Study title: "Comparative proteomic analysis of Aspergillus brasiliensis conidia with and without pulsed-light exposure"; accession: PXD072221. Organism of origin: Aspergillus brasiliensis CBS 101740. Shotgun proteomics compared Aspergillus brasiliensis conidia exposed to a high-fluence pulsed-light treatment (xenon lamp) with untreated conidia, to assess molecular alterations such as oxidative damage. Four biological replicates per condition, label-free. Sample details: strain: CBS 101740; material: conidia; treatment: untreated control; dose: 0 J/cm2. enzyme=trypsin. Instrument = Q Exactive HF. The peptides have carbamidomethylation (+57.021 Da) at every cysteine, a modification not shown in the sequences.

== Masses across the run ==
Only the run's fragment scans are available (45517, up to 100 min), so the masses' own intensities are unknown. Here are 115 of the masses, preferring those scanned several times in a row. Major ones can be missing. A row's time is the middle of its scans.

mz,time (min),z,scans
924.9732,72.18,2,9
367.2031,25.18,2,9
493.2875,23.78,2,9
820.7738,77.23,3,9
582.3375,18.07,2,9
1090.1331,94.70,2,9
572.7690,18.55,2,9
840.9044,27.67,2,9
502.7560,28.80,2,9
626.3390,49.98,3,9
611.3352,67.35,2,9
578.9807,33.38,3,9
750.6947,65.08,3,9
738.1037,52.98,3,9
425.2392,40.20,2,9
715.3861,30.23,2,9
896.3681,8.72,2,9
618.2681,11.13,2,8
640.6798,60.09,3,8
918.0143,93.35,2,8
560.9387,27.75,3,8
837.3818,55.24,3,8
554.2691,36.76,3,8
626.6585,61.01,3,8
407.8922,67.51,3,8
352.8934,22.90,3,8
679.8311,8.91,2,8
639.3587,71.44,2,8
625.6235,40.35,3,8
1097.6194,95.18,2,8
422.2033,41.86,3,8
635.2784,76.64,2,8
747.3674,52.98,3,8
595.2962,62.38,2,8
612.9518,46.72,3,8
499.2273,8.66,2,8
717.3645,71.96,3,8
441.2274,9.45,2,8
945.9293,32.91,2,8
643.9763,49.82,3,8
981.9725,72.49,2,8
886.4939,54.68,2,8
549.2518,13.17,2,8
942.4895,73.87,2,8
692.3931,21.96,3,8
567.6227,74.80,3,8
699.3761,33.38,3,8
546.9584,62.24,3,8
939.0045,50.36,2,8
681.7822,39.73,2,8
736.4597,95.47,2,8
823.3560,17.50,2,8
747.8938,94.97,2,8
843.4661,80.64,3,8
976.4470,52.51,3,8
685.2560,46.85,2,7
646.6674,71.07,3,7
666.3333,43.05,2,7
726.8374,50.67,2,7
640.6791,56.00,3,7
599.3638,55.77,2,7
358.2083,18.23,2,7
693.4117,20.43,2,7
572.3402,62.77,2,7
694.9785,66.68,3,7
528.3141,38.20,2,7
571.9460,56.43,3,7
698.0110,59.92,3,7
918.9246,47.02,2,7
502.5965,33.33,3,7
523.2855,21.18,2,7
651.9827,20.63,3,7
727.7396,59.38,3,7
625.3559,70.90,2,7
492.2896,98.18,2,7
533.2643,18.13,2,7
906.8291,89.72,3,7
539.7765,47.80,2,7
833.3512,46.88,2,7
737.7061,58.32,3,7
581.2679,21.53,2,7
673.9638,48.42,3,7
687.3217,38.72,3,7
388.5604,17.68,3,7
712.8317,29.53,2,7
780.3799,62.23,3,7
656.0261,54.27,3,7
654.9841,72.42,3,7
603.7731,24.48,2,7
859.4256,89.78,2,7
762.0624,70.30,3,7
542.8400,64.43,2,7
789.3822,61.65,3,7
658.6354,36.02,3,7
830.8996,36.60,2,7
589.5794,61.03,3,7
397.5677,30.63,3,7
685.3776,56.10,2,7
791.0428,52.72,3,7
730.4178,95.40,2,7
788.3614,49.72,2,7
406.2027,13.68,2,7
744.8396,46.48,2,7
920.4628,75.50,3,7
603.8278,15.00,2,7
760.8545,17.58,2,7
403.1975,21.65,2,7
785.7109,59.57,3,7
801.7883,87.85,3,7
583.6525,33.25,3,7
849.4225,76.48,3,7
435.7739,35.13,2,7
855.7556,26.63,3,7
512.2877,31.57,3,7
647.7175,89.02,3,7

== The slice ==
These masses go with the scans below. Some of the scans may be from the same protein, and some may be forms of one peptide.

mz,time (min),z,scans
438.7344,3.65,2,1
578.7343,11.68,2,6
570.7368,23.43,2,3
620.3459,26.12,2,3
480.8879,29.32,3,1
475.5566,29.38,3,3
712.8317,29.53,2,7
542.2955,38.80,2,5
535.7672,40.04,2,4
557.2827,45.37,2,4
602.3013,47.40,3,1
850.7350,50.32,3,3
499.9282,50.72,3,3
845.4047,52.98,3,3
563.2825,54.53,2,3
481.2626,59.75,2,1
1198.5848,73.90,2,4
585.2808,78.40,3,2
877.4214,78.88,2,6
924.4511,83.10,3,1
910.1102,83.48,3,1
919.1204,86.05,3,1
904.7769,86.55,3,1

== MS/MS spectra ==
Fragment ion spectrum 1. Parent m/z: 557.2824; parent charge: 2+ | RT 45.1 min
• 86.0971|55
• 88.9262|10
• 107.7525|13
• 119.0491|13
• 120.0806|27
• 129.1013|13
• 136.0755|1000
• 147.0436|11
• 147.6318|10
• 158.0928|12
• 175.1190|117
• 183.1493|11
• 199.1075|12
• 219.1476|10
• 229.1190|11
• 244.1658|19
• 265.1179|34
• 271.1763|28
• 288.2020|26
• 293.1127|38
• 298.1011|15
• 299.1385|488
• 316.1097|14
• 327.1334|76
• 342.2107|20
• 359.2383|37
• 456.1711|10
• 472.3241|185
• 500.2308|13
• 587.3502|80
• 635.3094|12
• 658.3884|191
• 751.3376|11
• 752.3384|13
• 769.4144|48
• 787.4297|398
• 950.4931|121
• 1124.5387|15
Top candidate: YYEADLALR [very high, 99%]
Ions assigned:
* 175.1190 = y1
* 288.2020 = y2
* 359.2383 = y3
* 472.3241 = y4
* 587.3502 = y5
* 658.3884 = y6
* 787.4297 = y7
* 950.4931 = y8
* 327.1334 = b2
* 456.1711 = b3
* 158.0928 = y1-17
* 271.1763 = y2-17
* 342.2107 = y3-17
* 769.4144 = y7-18
* 299.1385 = a2
* 229.1190 = int DL
* 265.1179 = int YE-28
* 293.1127 = int YE
* 86.0971 = L/I immonium
* 136.0755 = Y immonium

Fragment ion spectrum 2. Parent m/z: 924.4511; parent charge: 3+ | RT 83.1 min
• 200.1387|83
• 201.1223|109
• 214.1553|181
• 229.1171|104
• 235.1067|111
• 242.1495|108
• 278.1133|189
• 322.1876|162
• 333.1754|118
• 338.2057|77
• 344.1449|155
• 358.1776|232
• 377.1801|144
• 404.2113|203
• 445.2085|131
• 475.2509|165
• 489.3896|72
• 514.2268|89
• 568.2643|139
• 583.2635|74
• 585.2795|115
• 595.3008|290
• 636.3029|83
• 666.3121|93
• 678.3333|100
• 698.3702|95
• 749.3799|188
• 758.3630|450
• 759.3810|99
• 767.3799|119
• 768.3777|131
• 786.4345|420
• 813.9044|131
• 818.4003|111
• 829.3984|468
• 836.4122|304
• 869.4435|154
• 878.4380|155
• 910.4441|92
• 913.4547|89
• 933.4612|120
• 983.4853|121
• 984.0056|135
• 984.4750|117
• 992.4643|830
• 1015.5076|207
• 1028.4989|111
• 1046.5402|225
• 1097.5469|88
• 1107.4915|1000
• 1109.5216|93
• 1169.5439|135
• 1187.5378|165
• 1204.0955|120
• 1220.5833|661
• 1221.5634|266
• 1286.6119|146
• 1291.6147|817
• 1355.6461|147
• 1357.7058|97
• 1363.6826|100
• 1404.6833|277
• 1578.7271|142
Top candidate: AKFSSDLSPLM(ox)SSLALDYAYCIFR [very high, 99%]
Ions assigned:
* 322.1876 = y2
* 595.3008 = y4
* 758.3630 = y5
* 829.3984 = y6
* 992.4643 = y7
* 1107.4915 = y8
* 1220.5833 = y9
* 1291.6147 = y10
* 1404.6833 = y11
* 1169.5439 = y20^2+
* 1286.6119 = y22^2+
* 200.1387 = b2
* 636.3029 = b6
* 749.3799 = b7
* 836.4122 = b8
* 933.4612 = b9
* 1046.5402 = b10
* 818.4003 = b8-18
* 767.3799 = b15-18^2+
* 201.1223 = int LS
* 229.1171 = int DL
* 235.1067 = int FS
* 358.1776 = int PLM(ox)
* 445.2085 = int SPLM(ox)

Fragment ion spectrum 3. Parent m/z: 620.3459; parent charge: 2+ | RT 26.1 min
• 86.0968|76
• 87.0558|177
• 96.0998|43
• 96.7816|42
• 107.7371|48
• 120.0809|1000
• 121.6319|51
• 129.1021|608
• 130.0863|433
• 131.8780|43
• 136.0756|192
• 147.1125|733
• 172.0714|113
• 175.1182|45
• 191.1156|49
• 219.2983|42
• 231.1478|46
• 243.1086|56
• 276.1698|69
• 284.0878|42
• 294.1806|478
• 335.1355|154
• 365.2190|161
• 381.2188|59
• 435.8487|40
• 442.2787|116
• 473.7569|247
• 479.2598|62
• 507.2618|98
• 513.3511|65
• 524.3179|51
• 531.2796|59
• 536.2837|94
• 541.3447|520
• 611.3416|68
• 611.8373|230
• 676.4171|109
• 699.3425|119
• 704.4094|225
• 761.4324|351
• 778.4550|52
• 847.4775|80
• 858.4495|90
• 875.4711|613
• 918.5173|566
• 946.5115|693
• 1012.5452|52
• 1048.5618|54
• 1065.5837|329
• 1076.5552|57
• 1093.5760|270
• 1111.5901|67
Top candidate: RATIVYGNAFK [very high, 99%]
Ions assigned:
* 147.1125 = y1
* 294.1806 = y2
* 365.2190 = y3
* 479.2598 = y4
* 536.2837 = y5
* 699.3425 = y6
* 1012.5452 = y9
* 442.2787 = b4
* 541.3447 = b5
* 704.4094 = b6
* 761.4324 = b7
* 381.2188 = b7^2+
* 875.4711 = b8
* 946.5115 = b9
* 473.7569 = b9^2+
* 1093.5760 = b10
* 129.1021 = y1-18
* 130.0863 = y1-17
* 276.1698 = y2-18
* 1065.5837 = y10-18
* 524.3179 = b5-17
* 858.4495 = b8-17
* 1076.5552 = b10-17
* 513.3511 = a5
* 676.4171 = a6
* 847.4775 = a8
* 918.5173 = a9
* 611.3416 = parent-18^2+
* 611.8373 = parent-17^2+
* 172.0714 = int GN
* 243.1086 = int GNA
* 335.1355 = int YGN
* 86.0968 = L/I immonium
* 87.0558 = N immonium
* 120.0809 = F immonium
* 136.0756 = Y immonium

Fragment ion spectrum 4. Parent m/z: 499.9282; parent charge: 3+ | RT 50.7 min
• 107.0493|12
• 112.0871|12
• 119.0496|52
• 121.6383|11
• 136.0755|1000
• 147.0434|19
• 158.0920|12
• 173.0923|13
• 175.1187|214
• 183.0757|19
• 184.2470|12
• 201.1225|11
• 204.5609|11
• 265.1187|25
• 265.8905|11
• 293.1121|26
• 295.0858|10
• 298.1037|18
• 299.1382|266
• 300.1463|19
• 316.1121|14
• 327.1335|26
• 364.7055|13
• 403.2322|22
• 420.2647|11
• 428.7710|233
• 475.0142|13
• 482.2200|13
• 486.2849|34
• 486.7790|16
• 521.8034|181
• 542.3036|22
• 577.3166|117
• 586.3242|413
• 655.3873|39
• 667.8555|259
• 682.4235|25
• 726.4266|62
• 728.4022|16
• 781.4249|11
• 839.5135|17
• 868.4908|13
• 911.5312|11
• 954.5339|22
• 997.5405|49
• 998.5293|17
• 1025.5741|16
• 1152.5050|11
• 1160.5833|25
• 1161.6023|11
Top candidate: YYEADLALRLDR [very high, 99%]
Ions assigned:
* 175.1187 = y1
* 403.2322 = y3
* 428.7710 = y7^2+
* 486.2849 = y8^2+
* 521.8034 = y9^2+
* 586.3242 = y10^2+
* 667.8555 = y11^2+
* 327.1335 = b2
* 158.0920 = y1-17
* 542.3036 = y4-17
* 655.3873 = y5-17
* 726.4266 = y6-17
* 839.5135 = y7-17
* 954.5339 = y8-17
* 1025.5741 = y9-17
* 577.3166 = y10-18^2+
* 299.1382 = a2
* 265.1187 = int YE-28
* 293.1121 = int YE
* 298.1037 = int EAD-18
* 316.1121 = int EAD
* 112.0871 = R-17 immonium
* 136.0755 = Y immonium

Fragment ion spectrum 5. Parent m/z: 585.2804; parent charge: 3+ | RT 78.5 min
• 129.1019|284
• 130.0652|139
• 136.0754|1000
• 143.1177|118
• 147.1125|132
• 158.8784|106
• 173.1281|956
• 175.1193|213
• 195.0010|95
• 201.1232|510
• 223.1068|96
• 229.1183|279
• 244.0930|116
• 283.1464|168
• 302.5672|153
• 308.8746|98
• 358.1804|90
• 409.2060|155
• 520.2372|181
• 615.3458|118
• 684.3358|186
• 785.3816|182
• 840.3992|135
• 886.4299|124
Top candidate: TVVEFYETTFQFDK [high, 90%]
Ions assigned:
* 147.1125 = y1
* 409.2060 = y3
* 684.3358 = y5
* 785.3816 = y6
* 886.4299 = y7
* 201.1232 = b2
* 129.1019 = y1-18
* 520.2372 = y4-17
* 173.1281 = a2
* 229.1183 = int VE
* 136.0754 = Y immonium

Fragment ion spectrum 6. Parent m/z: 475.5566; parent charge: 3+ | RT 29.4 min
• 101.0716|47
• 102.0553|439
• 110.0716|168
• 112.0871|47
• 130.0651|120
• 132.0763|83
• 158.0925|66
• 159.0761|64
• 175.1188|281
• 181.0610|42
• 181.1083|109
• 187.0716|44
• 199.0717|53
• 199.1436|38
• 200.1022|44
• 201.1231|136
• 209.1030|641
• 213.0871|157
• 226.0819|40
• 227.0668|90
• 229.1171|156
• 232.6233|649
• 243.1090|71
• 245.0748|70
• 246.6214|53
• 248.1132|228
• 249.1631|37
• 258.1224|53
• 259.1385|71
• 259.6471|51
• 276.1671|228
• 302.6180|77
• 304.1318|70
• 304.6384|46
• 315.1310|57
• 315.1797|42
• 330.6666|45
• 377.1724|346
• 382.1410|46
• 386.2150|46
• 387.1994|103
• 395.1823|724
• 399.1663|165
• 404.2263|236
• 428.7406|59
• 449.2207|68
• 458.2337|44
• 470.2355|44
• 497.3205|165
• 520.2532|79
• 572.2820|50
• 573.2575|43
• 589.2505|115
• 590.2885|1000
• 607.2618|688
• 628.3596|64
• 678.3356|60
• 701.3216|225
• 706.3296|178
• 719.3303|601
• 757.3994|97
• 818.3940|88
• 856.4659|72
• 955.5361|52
Top candidate: HAWPDVEDAQTR [very high, 99%]
Ions assigned:
* 175.1188 = y1
* 276.1671 = y2
* 404.2263 = y3
* 590.2885 = y5
* 719.3303 = y6
* 818.3940 = y7
* 209.1030 = b2
* 395.1823 = b3
* 246.6214 = b4^2+
* 607.2618 = b5
* 304.1318 = b5^2+
* 706.3296 = b6
* 158.0925 = y1-17
* 259.1385 = y2-17
* 386.2150 = y3-18
* 387.1994 = y3-17
* 458.2337 = y4-17
* 572.2820 = y5-18
* 573.2575 = y5-17
* 701.3216 = y6-18
* 377.1724 = b3-18
* 589.2505 = b5-18
* 181.1083 = a2
* 678.3356 = a6
* 159.0761 = int DA-28
* 187.0716 = int DA
* 200.1022 = int AQ
* 201.1231 = int VE-28
* 213.0871 = int PD
* 227.0668 = int ED-18
* 229.1171 = int VE
* 245.0748 = int ED
* 258.1224 = int AW
* 315.1310 = int DAQ
* 399.1663 = int WPD
* 101.0716 = Q immonium
* 102.0553 = E immonium
* 110.0716 = H immonium
* 112.0871 = R-17 immonium
Probable second peptide in the scan: NQVEVVEMPKPR, charge 3, m/z 475.92; its peaks: b2 243.1090, y4 497.3205, y5 628.3596, y6 757.3994, y7 856.4659, y8 955.5361

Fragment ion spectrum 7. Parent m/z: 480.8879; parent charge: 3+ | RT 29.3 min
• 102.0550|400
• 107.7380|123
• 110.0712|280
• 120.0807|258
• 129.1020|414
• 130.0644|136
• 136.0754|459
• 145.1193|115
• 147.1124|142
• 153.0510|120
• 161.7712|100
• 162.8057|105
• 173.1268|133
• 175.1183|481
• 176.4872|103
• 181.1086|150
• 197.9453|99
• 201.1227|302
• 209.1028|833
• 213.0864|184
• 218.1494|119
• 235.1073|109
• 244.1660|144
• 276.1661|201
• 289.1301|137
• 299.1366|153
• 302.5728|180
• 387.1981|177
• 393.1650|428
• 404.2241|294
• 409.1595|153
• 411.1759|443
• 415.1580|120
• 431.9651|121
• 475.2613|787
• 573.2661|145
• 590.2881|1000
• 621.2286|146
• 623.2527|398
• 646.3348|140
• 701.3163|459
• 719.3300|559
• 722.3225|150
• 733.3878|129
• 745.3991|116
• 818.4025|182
Relative to scan 6, the neutral mass is about 15.99 Da heavier. The peaks in common include scan 6's b2, y1, y2, y3, y5, y6 and y7. Shifted by that mass: scan 6's b3 to 411.1759, b5 to 623.2527, b6 to 722.3225.
Top candidate: HAW(ox)PDVEDAQTR [moderate, 75%]; alternatively another sequence or form [very low, 25%]
Ions assigned:
* 175.1183 = y1
* 276.1661 = y2
* 404.2241 = y3
* 475.2613 = y4
* 590.2881 = y5
* 719.3300 = y6
* 818.4025 = y7
* 209.1028 = b2
* 411.1759 = b3
* 623.2527 = b5
* 722.3225 = b6
* 387.1981 = y3-17
* 573.2661 = y5-17
* 701.3163 = y6-18
* 393.1650 = b3-18
* 181.1086 = a2
* 213.0864 = int PD
* 415.1580 = int W(ox)PD
* 102.0550 = E immonium
* 110.0712 = H immonium

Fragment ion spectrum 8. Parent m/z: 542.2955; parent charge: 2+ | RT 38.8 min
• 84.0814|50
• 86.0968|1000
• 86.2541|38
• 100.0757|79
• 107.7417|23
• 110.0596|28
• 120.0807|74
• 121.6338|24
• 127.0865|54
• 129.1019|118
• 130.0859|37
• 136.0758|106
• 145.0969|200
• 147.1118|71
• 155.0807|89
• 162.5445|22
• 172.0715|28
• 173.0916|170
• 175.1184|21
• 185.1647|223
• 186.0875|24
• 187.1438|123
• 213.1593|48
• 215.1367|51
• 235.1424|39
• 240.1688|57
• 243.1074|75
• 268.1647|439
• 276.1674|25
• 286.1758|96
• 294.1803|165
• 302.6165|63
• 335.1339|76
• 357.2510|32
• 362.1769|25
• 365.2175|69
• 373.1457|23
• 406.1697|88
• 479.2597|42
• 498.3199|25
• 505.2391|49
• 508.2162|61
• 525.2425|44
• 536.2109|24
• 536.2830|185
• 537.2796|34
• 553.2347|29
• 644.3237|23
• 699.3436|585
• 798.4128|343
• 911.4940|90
Against scan 3, the neutral mass is about 156.10 Da lighter. Shared peaks include scan 3's y1, y2, y3, y4, y5 and y6. Shifted by that mass: scan 3's b4 to 286.1758 (b3 here).
Top candidate: ATIVYGNAFK [very high, 99%]
Ions assigned:
* 147.1118 = y1
* 294.1803 = y2
* 365.2175 = y3
* 479.2597 = y4
* 536.2830 = y5
* 699.3436 = y6
* 798.4128 = y7
* 911.4940 = y8
* 173.0916 = b2
* 286.1758 = b3
* 129.1019 = y1-18
* 130.0859 = y1-17
* 276.1674 = y2-18
* 155.0807 = b2-18
* 268.1647 = b3-18
* 145.0969 = a2
* 172.0715 = int GN
* 185.1647 = int IV-28
* 186.0875 = int NA
* 187.1438 = int TI-28
* 213.1593 = int IV
* 215.1367 = int TI
* 243.1074 = int GNA
* 335.1339 = int YGN
* 406.1697 = int YGNA
* 84.0814 = K-17 immonium
* 86.0968 = L/I immonium
* 120.0807 = F immonium
* 136.0758 = Y immonium

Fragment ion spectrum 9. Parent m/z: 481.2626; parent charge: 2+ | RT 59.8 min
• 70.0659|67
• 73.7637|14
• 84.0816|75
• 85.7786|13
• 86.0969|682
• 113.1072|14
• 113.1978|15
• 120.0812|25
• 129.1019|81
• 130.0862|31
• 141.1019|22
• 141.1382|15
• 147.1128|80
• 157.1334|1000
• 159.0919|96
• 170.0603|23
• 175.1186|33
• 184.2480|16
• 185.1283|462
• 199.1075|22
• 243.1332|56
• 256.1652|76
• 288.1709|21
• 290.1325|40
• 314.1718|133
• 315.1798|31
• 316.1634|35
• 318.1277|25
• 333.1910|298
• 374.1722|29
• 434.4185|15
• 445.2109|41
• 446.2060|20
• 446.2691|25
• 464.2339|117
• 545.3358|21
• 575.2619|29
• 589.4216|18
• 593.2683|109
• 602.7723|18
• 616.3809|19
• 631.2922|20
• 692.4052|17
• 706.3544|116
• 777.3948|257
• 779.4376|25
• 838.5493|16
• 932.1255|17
Top candidate: ALALEMWK [very high, 99%]
Ions assigned:
* 147.1128 = y1
* 333.1910 = y2
* 464.2339 = y3
* 593.2683 = y4
* 706.3544 = y5
* 777.3948 = y6
* 185.1283 = b2
* 256.1652 = b3
* 129.1019 = y1-18
* 130.0862 = y1-17
* 315.1798 = y2-18
* 316.1634 = y2-17
* 575.2619 = y4-18
* 157.1334 = a2
* 243.1332 = int LE
* 290.1325 = int MW-28
* 314.1718 = int ALE
* 318.1277 = int MW
* 374.1722 = int LEM
* 445.2109 = int ALEM
* 84.0816 = K-17 immonium
* 86.0969 = L/I immonium
* 159.0919 = W immonium

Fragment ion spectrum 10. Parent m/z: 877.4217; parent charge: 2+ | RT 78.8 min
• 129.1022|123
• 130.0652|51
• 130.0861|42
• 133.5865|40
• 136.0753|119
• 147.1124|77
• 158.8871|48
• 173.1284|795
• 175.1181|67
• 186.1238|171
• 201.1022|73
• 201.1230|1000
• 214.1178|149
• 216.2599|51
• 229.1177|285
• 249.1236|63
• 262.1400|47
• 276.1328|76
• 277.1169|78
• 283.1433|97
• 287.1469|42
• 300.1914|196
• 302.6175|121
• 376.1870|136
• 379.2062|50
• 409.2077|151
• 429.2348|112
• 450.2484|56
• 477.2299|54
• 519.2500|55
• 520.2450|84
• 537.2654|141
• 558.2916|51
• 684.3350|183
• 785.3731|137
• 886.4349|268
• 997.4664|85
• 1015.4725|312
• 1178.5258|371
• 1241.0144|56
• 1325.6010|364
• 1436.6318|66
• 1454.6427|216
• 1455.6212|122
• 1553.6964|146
Same neutral mass as scan 5, in a different charge state and at about the same time. The peaks in common include scan 5's b2, y1, y3, y5 and y7.
Top candidate: TVVEFYETTFQFDK [very high, 99%]
Ions assigned:
* 147.1124 = y1
* 262.1400 = y2
* 409.2077 = y3
* 537.2654 = y4
* 684.3350 = y5
* 886.4349 = y7
* 1015.4725 = y8
* 1178.5258 = y9
* 1325.6010 = y10
* 1454.6427 = y11
* 201.1230 = b2
* 300.1914 = b3
* 429.2348 = b4
* 129.1022 = y1-18
* 130.0861 = y1-17
* 519.2500 = y4-18
* 997.4664 = y8-18
* 1436.6318 = y11-18
* 558.2916 = b5-18
* 173.1284 = a2
* 229.1177 = int VE
* 249.1236 = int TF
* 276.1328 = int FQ
* 277.1169 = int EF
* 376.1870 = int VEF
* 136.0753 = Y immonium

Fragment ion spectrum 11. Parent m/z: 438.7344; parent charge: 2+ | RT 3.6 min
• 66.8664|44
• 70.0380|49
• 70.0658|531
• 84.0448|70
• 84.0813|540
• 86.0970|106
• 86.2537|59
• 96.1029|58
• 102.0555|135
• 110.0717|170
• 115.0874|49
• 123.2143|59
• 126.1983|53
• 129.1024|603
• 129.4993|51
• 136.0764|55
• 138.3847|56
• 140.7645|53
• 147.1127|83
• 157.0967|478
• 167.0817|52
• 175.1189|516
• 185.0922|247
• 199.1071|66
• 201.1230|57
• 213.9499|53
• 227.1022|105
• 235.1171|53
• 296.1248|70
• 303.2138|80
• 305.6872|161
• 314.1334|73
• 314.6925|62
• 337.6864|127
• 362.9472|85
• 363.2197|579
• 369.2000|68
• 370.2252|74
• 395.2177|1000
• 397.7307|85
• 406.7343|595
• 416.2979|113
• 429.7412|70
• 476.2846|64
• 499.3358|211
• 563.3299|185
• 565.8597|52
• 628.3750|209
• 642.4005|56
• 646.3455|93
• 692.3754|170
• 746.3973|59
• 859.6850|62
Top candidate: SPEM(ox)LKR [very high, 99%]
Ions assigned:
* 175.1189 = y1
* 303.2138 = y2
* 416.2979 = y3
* 563.3299 = y4
* 692.3754 = y5
* 395.2177 = y6^2+
* 185.0922 = b2
* 314.1334 = b3
* 499.3358 = y4-64
* 628.3750 = y5-64
* 337.6864 = y5-18^2+
* 363.2197 = y6-64^2+
* 167.0817 = b2-18
* 296.1248 = b3-18
* 157.0967 = a2
* 406.7343 = parent-64^2+
* 199.1071 = int PE-28
* 227.1022 = int PE
* 70.0658 = P immonium
* 84.0448 = E-18 immonium
* 84.0813 = K-17 immonium
* 86.0970 = L/I immonium
* 102.0555 = E immonium

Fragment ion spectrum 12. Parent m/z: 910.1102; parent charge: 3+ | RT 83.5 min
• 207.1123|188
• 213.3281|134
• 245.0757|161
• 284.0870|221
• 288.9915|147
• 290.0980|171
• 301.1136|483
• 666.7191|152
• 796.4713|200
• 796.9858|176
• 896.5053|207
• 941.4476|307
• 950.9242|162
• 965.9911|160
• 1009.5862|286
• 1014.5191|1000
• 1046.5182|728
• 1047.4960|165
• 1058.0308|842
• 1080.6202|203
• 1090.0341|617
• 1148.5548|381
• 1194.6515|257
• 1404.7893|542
Top candidate: FSSDLSPLM(ox)SSLALDYAYCIFRR [low, 60%]; alternatively another sequence or form [low, 40%]
Ions assigned:
* 1148.5548 = y8
* 941.4476 = y15^2+
* 1046.5182 = y17^2+
* 1090.0341 = y18^2+
* 1014.5191 = y17-64^2+
* 207.1123 = a2
* 290.0980 = int SSD

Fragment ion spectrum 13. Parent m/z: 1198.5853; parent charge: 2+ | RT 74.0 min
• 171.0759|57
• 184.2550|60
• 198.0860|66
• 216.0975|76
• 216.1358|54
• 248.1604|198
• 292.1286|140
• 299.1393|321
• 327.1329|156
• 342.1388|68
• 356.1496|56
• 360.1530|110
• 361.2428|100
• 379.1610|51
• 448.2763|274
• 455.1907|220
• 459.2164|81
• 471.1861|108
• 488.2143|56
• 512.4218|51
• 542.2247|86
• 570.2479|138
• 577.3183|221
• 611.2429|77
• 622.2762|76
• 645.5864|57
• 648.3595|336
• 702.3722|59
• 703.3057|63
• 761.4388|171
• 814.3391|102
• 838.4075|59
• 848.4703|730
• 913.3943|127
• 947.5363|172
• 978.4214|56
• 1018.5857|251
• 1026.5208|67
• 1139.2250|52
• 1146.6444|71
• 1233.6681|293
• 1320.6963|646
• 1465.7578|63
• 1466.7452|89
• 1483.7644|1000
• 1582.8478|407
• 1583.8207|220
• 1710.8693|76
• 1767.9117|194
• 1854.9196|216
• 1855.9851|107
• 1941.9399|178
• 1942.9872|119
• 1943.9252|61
Top candidate: YYQSSGQVYSSQAVSLAESLTK [very high, 99%]
Ions assigned:
* 248.1604 = y2
* 361.2428 = y3
* 448.2763 = y4
* 577.3183 = y5
* 648.3595 = y6
* 761.4388 = y7
* 848.4703 = y8
* 947.5363 = y9
* 1018.5857 = y10
* 1146.6444 = y11
* 1233.6681 = y12
* 1320.6963 = y13
* 1483.7644 = y14
* 1582.8478 = y15
* 1710.8693 = y16
* 1767.9117 = y17
* 1854.9196 = y18
* 327.1329 = b2
* 455.1907 = b3
* 542.2247 = b4
* 814.3391 = b7
* 913.3943 = b8
* 1465.7578 = y14-18
* 1466.7452 = y14-17
* 1026.5208 = y20-18^2+
* 611.2429 = b5-18
* 299.1393 = a2
* 198.0860 = int QS-18
* 216.0975 = int QS
* 292.1286 = int YQ
* 360.1530 = int QSSG
* 379.1610 = int YQS

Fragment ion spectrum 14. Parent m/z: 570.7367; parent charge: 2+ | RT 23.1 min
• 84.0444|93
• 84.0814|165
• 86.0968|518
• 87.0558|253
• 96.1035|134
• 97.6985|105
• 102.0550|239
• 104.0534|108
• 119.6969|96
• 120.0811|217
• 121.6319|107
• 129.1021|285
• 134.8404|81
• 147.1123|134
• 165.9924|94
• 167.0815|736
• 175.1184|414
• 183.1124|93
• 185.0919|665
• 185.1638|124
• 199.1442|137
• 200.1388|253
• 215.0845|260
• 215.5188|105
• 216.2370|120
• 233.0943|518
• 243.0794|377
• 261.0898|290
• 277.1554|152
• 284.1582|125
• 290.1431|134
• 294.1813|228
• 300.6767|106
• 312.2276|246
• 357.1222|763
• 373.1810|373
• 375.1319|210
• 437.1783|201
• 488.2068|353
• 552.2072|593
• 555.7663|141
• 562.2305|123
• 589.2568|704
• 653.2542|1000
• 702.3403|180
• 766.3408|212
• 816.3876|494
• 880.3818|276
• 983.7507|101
Top candidate: EMNLTDM(ox)DR [very high, 99%]
Ions assigned:
* 175.1184 = y1
* 290.1431 = y2
* 437.1783 = y3
* 552.2072 = y4
* 653.2542 = y5
* 766.3408 = y6
* 880.3818 = y7
* 261.0898 = b2
* 375.1319 = b3
* 373.1810 = y3-64
* 488.2068 = y4-64
* 589.2568 = y5-64
* 702.3403 = y6-64
* 816.3876 = y7-64
* 243.0794 = b2-18
* 357.1222 = b3-18
* 102.0550 = a1
* 233.0943 = a2
* 84.0444 = E-18 immonium
* 86.0968 = L/I immonium
* 87.0558 = N immonium
* 104.0534 = M immonium

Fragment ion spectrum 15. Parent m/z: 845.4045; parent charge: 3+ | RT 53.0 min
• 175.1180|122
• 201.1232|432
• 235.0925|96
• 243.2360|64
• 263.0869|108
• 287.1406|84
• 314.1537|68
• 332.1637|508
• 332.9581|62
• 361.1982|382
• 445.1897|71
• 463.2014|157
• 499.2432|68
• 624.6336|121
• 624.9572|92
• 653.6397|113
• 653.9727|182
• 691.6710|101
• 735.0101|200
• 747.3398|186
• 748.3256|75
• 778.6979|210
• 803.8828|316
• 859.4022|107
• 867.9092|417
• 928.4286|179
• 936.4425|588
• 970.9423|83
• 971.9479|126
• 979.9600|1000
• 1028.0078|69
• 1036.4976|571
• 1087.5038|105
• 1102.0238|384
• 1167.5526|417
Top candidate: SIMMLSHQLSTQCIREEEWR [very high, 99%]
Ions assigned:
* 175.1180 = y1
* 361.1982 = y2
* 748.3256 = y5
* 747.3398 = y11^2+
* 803.8828 = y12^2+
* 867.9092 = y13^2+
* 936.4425 = y14^2+
* 979.9600 = y15^2+
* 1036.4976 = y16^2+
* 1102.0238 = y17^2+
* 1167.5526 = y18^2+
* 778.6979 = y18^3+
* 201.1232 = b2
* 332.1637 = b3
* 463.2014 = b4
* 928.4286 = b8
* 1087.5038 = b18^2+
* 859.4022 = y13-17^2+
* 970.9423 = y15-18^2+
* 314.1537 = b3-18
* 445.1897 = b4-18
* 235.0925 = int MM-28
* 263.0869 = int MM

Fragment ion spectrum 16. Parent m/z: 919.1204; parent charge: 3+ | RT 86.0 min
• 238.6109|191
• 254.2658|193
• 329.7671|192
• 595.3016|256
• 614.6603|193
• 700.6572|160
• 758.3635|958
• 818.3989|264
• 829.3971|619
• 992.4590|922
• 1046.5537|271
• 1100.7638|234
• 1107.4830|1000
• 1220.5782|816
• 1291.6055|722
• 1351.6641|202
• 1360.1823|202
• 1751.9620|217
Compared with scan 2, the neutral mass is about 15.99 Da lighter. Recurring here: that scan's b10, y4, y5, y6, y7, y8, y9 and y10.
Top candidate: AKFSSDLSPLMSSLALDYAYCIFR [high, 90%]
Ions assigned:
* 595.3016 = y4
* 758.3635 = y5
* 829.3971 = y6
* 992.4590 = y7
* 1107.4830 = y8
* 1220.5782 = y9
* 1291.6055 = y10
* 1046.5537 = b10
* 1351.6641 = b13
* 818.3989 = b8-18

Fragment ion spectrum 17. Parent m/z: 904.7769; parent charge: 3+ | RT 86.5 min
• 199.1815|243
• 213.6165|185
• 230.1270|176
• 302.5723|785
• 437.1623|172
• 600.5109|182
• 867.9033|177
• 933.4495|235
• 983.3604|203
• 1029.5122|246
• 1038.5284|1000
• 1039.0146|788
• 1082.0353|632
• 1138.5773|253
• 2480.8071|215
Top candidate: FSSDLSPLMSSLALDYAYCIFRR [low, 60%]; alternatively another sequence or form [low, 40%]
Ions assigned:
* 933.4495 = y15^2+
* 1038.5284 = y17^2+
* 1082.0353 = y18^2+
* 1138.5773 = y19^2+
* 437.1623 = b4
* 1029.5122 = y17-18^2+

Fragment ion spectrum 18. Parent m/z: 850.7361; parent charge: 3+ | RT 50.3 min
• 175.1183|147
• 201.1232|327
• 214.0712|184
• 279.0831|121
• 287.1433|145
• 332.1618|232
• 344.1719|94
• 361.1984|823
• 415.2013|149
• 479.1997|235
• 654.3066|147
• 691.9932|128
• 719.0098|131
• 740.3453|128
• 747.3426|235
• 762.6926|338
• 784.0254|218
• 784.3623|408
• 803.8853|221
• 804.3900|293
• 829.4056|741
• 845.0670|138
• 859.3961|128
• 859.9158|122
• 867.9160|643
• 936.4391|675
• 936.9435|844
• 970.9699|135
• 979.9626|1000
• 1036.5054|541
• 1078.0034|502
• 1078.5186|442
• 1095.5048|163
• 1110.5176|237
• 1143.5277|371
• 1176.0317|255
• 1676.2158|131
Compared with scan 15, the neutral mass is about 15.99 Da heavier. Recurring here: that scan's y1, y2, y11^2+, y12^2+, y13^2+, y14^2+, y15^2+ and y16^2+. Moved by the same mass, divided by the ion's charge: scan 15's b4 to 479.1997, b18^2+ to 1095.5048, y18^3+ to 784.0254.
Top candidate: SIMM(ox)LSHQLSTQCIREEEWR [high, 90%]; alternatively SIM(ox)MLSHQLSTQCIREEEWR [very low, 5%]
Ions assigned (best match):
* 175.1183 = y1
* 361.1984 = y2
* 747.3426 = y11^2+
* 803.8853 = y12^2+
* 867.9160 = y13^2+
* 936.4391 = y14^2+
* 979.9626 = y15^2+
* 1036.5054 = y16^2+
* 740.3453 = y17^3+
* 784.0254 = y18^3+
* 201.1232 = b2
* 332.1618 = b3
* 479.1997 = b4
* 1095.5048 = b18^2+
* 344.1719 = y2-17
* 859.3961 = y13-17^2+
* 415.2013 = b4-64
* 829.4056 = parent-64^3+
* 845.0670 = parent-17^3+
* 279.0831 = int MM(ox)
* 784.3623 = y18^3+ isotope
* 804.3900 = y12^2+ isotope
* 936.9435 = y14^2+ isotope

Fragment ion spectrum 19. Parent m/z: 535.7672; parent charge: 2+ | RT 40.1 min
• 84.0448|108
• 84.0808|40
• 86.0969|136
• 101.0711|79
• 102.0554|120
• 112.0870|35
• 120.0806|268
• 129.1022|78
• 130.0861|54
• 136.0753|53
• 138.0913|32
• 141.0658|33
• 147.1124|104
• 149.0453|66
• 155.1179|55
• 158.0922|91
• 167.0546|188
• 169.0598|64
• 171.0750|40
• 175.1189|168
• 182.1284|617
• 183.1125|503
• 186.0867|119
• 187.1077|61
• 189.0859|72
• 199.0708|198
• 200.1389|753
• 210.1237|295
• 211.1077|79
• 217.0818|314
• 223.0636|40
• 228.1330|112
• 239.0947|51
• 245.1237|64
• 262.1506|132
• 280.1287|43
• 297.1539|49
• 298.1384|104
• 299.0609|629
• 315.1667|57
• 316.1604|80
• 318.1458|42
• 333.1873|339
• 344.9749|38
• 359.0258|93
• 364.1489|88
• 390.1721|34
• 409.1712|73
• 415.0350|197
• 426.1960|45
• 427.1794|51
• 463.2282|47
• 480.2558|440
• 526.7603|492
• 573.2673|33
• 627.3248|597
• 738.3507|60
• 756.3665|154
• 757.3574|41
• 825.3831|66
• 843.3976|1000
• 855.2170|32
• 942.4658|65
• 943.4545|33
Top candidate: QVSEFFASR [very high, 99%]
Ions assigned:
* 175.1189 = y1
* 262.1506 = y2
* 333.1873 = y3
* 480.2558 = y4
* 627.3248 = y5
* 756.3665 = y6
* 843.3976 = y7
* 942.4658 = y8
* 228.1330 = b2
* 315.1667 = b3
* 738.3507 = b6
* 158.0922 = y1-17
* 245.1237 = y2-17
* 316.1604 = y3-17
* 463.2282 = y4-17
* 825.3831 = y7-18
* 210.1237 = b2-18
* 211.1077 = b2-17
* 297.1539 = b3-18
* 298.1384 = b3-17
* 426.1960 = b4-18
* 427.1794 = b4-17
* 573.2673 = b5-18
* 101.0711 = a1
* 200.1389 = a2
* 526.7603 = parent-18^2+
* 187.1077 = int VS
* 189.0859 = int SE-28
* 199.0708 = int SE-18
* 217.0818 = int SE
* 364.1489 = int SEF
* 84.0448 = E-18 immonium
* 102.0554 = E immonium
* 112.0870 = R-17 immonium
* 120.0806 = F immonium

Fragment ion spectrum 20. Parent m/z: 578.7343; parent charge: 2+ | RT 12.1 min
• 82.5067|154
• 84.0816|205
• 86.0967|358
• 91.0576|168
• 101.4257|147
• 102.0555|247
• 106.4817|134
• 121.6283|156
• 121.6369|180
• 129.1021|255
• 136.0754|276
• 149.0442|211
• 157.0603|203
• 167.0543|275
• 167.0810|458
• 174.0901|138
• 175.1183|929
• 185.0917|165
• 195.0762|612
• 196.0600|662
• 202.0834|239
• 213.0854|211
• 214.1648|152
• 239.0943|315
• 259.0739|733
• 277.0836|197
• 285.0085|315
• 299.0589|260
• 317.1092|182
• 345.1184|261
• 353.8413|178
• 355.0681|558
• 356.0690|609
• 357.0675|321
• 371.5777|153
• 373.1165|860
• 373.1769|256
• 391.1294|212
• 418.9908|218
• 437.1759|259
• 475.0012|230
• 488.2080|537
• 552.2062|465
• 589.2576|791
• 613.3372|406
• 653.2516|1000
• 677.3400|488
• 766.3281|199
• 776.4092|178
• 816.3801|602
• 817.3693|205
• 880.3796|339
Compared with scan 14, this peptide measures about 16.00 Da heavier. Recurring here: that scan's y1, y3, y4, y5, y6 and y7. Shifted by that mass: scan 14's b2 to 277.0836, b3 to 391.1294.
Top candidate: EM(ox)NLTDM(ox)DR [very high, 99%]
Ions assigned:
* 175.1183 = y1
* 437.1759 = y3
* 552.2062 = y4
* 653.2516 = y5
* 766.3281 = y6
* 880.3796 = y7
* 277.0836 = b2
* 391.1294 = b3
* 488.2080 = y4-64
* 589.2576 = y5-64
* 816.3801 = y7-64
* 213.0854 = b2-64
* 259.0739 = b2-18
* 373.1165 = b3-18
* 102.0555 = a1
* 86.0967 = L/I immonium

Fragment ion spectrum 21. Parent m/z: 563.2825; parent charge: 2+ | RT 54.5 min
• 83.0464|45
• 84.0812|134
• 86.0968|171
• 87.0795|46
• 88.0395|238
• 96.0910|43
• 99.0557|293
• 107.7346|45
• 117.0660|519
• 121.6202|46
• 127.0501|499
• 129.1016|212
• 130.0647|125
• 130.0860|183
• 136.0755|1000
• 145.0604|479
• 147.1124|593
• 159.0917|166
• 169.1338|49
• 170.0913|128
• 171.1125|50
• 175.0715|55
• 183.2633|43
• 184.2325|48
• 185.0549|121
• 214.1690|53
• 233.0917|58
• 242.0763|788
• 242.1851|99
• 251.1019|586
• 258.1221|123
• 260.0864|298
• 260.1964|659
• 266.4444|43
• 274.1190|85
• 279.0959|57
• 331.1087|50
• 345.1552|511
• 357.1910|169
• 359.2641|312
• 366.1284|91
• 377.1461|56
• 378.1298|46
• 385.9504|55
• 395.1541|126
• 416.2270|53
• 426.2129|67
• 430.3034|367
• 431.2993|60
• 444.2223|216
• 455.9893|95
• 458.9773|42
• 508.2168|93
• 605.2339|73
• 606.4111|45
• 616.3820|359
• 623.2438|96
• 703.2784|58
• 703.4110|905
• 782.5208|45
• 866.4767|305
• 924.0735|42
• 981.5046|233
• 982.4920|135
Top candidate: GSDYSWAVLK [very high, 99%]
Ions assigned:
* 147.1124 = y1
* 260.1964 = y2
* 359.2641 = y3
* 430.3034 = y4
* 616.3820 = y5
* 703.4110 = y6
* 866.4767 = y7
* 981.5046 = y8
* 145.0604 = b2
* 260.0864 = b3
* 129.1016 = y1-18
* 130.0860 = y1-17
* 242.1851 = y2-18
* 127.0501 = b2-18
* 242.0763 = b3-18
* 117.0660 = a2
* 171.1125 = int AV
* 233.0917 = int YS-18
* 251.1019 = int YS
* 258.1221 = int WA
* 274.1190 = int SW
* 279.0959 = int DY
* 345.1552 = int SWA
* 357.1910 = int WAV
* 366.1284 = int SDY
* 444.2223 = int SWAV
* 508.2168 = int YSWA
* 84.0812 = K-17 immonium
* 86.0968 = L/I immonium
* 88.0395 = D immonium
* 136.0755 = Y immonium
* 159.0917 = W immonium

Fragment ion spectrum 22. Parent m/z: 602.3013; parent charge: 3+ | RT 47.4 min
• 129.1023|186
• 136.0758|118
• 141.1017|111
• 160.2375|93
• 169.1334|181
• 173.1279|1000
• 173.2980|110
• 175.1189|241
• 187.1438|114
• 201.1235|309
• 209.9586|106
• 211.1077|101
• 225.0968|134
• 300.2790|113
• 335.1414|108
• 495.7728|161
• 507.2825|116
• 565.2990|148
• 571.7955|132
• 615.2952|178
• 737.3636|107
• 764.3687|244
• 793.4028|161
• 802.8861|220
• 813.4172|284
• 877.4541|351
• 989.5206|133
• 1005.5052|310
Relative to scan 15, the neutral mass is about 729.31 Da lighter. The peaks in common include that scan's b2 and y1. Shifted by that mass, divided by the ion's charge: that scan's y14^2+ to 571.7955 (y9^2+ here), y17^2+ to 737.3636 (y12^2+ here), y18^2+ to 802.8861 (y13^2+ here).
Top candidate: SIMMLSHQLSTQCIR [very high, 99%]
Ions assigned:
* 175.1189 = y1
* 764.3687 = y6
* 877.4541 = y7
* 1005.5052 = y8
* 571.7955 = y9^2+
* 737.3636 = y12^2+
* 802.8861 = y13^2+
* 201.1235 = b2
* 615.2952 = b11^2+
* 173.1279 = a2
* 225.0968 = int SH

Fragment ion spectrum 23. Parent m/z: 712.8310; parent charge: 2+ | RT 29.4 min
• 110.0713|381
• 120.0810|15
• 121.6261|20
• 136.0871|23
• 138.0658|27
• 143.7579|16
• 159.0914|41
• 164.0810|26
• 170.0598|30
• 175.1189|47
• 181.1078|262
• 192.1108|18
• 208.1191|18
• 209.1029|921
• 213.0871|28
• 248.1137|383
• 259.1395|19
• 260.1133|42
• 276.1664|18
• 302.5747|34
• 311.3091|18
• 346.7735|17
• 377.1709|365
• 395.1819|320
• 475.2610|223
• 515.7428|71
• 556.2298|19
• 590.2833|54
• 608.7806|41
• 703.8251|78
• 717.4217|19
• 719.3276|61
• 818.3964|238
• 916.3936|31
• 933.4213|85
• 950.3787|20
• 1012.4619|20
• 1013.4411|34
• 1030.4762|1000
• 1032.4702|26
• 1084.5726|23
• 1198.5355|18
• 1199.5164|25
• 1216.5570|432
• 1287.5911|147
Same neutral mass as scan 6, in a different charge state and at about the same time. The peaks in common include that scan's b2, b3, y1, y2, y5, y6 and y7.
Top candidate: HAWPDVEDAQTR [very high, 99%]
Ions assigned:
* 175.1189 = y1
* 276.1664 = y2
* 475.2610 = y4
* 590.2833 = y5
* 719.3276 = y6
* 818.3964 = y7
* 933.4213 = y8
* 1030.4762 = y9
* 515.7428 = y9^2+
* 1216.5570 = y10
* 608.7806 = y10^2+
* 1287.5911 = y11
* 209.1029 = b2
* 395.1819 = b3
* 259.1395 = y2-17
* 916.3936 = y8-17
* 1012.4619 = y9-18
* 1013.4411 = y9-17
* 1198.5355 = y10-18
* 377.1709 = b3-18
* 181.1078 = a2
* 703.8251 = parent-18^2+
* 213.0871 = int PD
* 110.0713 = H immonium
* 159.0914 = W immonium

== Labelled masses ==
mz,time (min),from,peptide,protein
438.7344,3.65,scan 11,SPEM(ox)LKR,Nephrocystin 3-like N-terminal domain-containing protein (A0A1L9U5M6)
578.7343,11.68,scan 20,EM(ox)NLTDM(ox)DR,Nephrocystin 3-like N-terminal domain-containing protein (A0A1L9U5M6)
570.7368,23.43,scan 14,EMNLTDM(ox)DR,Nephrocystin 3-like N-terminal domain-containing protein (A0A1L9U5M6)
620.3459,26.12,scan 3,RATIVYGNAFK,Nephrocystin 3-like N-terminal domain-containing protein (A0A1L9U5M6)
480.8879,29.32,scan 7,HAW(ox)PDVEDAQTR (uncertain),"Nephrocystin 3-like N-terminal domain-containing protein (A0A1L9U5M6), if the peptide is right"
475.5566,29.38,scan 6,HAWPDVEDAQTR,Nephrocystin 3-like N-terminal domain-containing protein (A0A1L9U5M6)
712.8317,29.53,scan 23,HAWPDVEDAQTR,Nephrocystin 3-like N-terminal domain-containing protein (A0A1L9U5M6)
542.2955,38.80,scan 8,ATIVYGNAFK,Nephrocystin 3-like N-terminal domain-containing protein (A0A1L9U5M6)
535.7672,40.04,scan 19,QVSEFFASR,Nephrocystin 3-like N-terminal domain-containing protein (A0A1L9U5M6)
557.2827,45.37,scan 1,YYEADLALR,Nephrocystin 3-like N-terminal domain-containing protein (A0A1L9U5M6)
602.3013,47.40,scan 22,SIMMLSHQLSTQCIR,Nephrocystin 3-like N-terminal domain-containing protein (A0A1L9U5M6)
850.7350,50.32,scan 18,SIMM(ox)LSHQLSTQCIREEEWR (site uncertain),Nephrocystin 3-like N-terminal domain-containing protein (A0A1L9U5M6)
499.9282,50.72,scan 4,YYEADLALRLDR,Nephrocystin 3-like N-terminal domain-containing protein (A0A1L9U5M6)
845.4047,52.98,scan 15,SIMMLSHQLSTQCIREEEWR,Nephrocystin 3-like N-terminal domain-containing protein (A0A1L9U5M6)
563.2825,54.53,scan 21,GSDYSWAVLK,Nephrocystin 3-like N-terminal domain-containing protein (A0A1L9U5M6)
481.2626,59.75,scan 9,ALALEMWK,Nephrocystin 3-like N-terminal domain-containing protein (A0A1L9U5M6)
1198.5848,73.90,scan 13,YYQSSGQVYSSQAVSLAESLTK,Nephrocystin 3-like N-terminal domain-containing protein (A0A1L9U5M6)
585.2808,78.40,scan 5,TVVEFYETTFQFDK,Nephrocystin 3-like N-terminal domain-containing protein (A0A1L9U5M6)
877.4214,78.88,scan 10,TVVEFYETTFQFDK,Nephrocystin 3-like N-terminal domain-containing protein (A0A1L9U5M6)
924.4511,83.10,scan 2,AKFSSDLSPLM(ox)SSLALDYAYCIFR,Nephrocystin 3-like N-terminal domain-containing protein (A0A1L9U5M6)
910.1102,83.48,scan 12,FSSDLSPLM(ox)SSLALDYAYCIFRR (uncertain),"Nephrocystin 3-like N-terminal domain-containing protein (A0A1L9U5M6), if the peptide is right"
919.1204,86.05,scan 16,AKFSSDLSPLMSSLALDYAYCIFR,Nephrocystin 3-like N-terminal domain-containing protein (A0A1L9U5M6)
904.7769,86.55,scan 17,FSSDLSPLMSSLALDYAYCIFRR (uncertain),"Nephrocystin 3-like N-terminal domain-containing protein (A0A1L9U5M6), if the peptide is right"

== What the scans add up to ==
- Scans 1, 2, 3, 4, 5, 6, 8, 9, 10, 11, 13, 14, 15, 16, 18, 19, 20, 21, 22 and 23: 15 peptides of Nephrocystin 3-like N-terminal domain-containing protein (ASPBRDRAFT_162737, A0A1L9U5M6). These scans cover residues 1001-1007, 1017-1055, 1101-1120, 1122-1167, 1173-1183, 1202-1215, 1222-1230 and 1243-1254 of its 2001 residues. Scans 7, 12 and 17 may belong here too.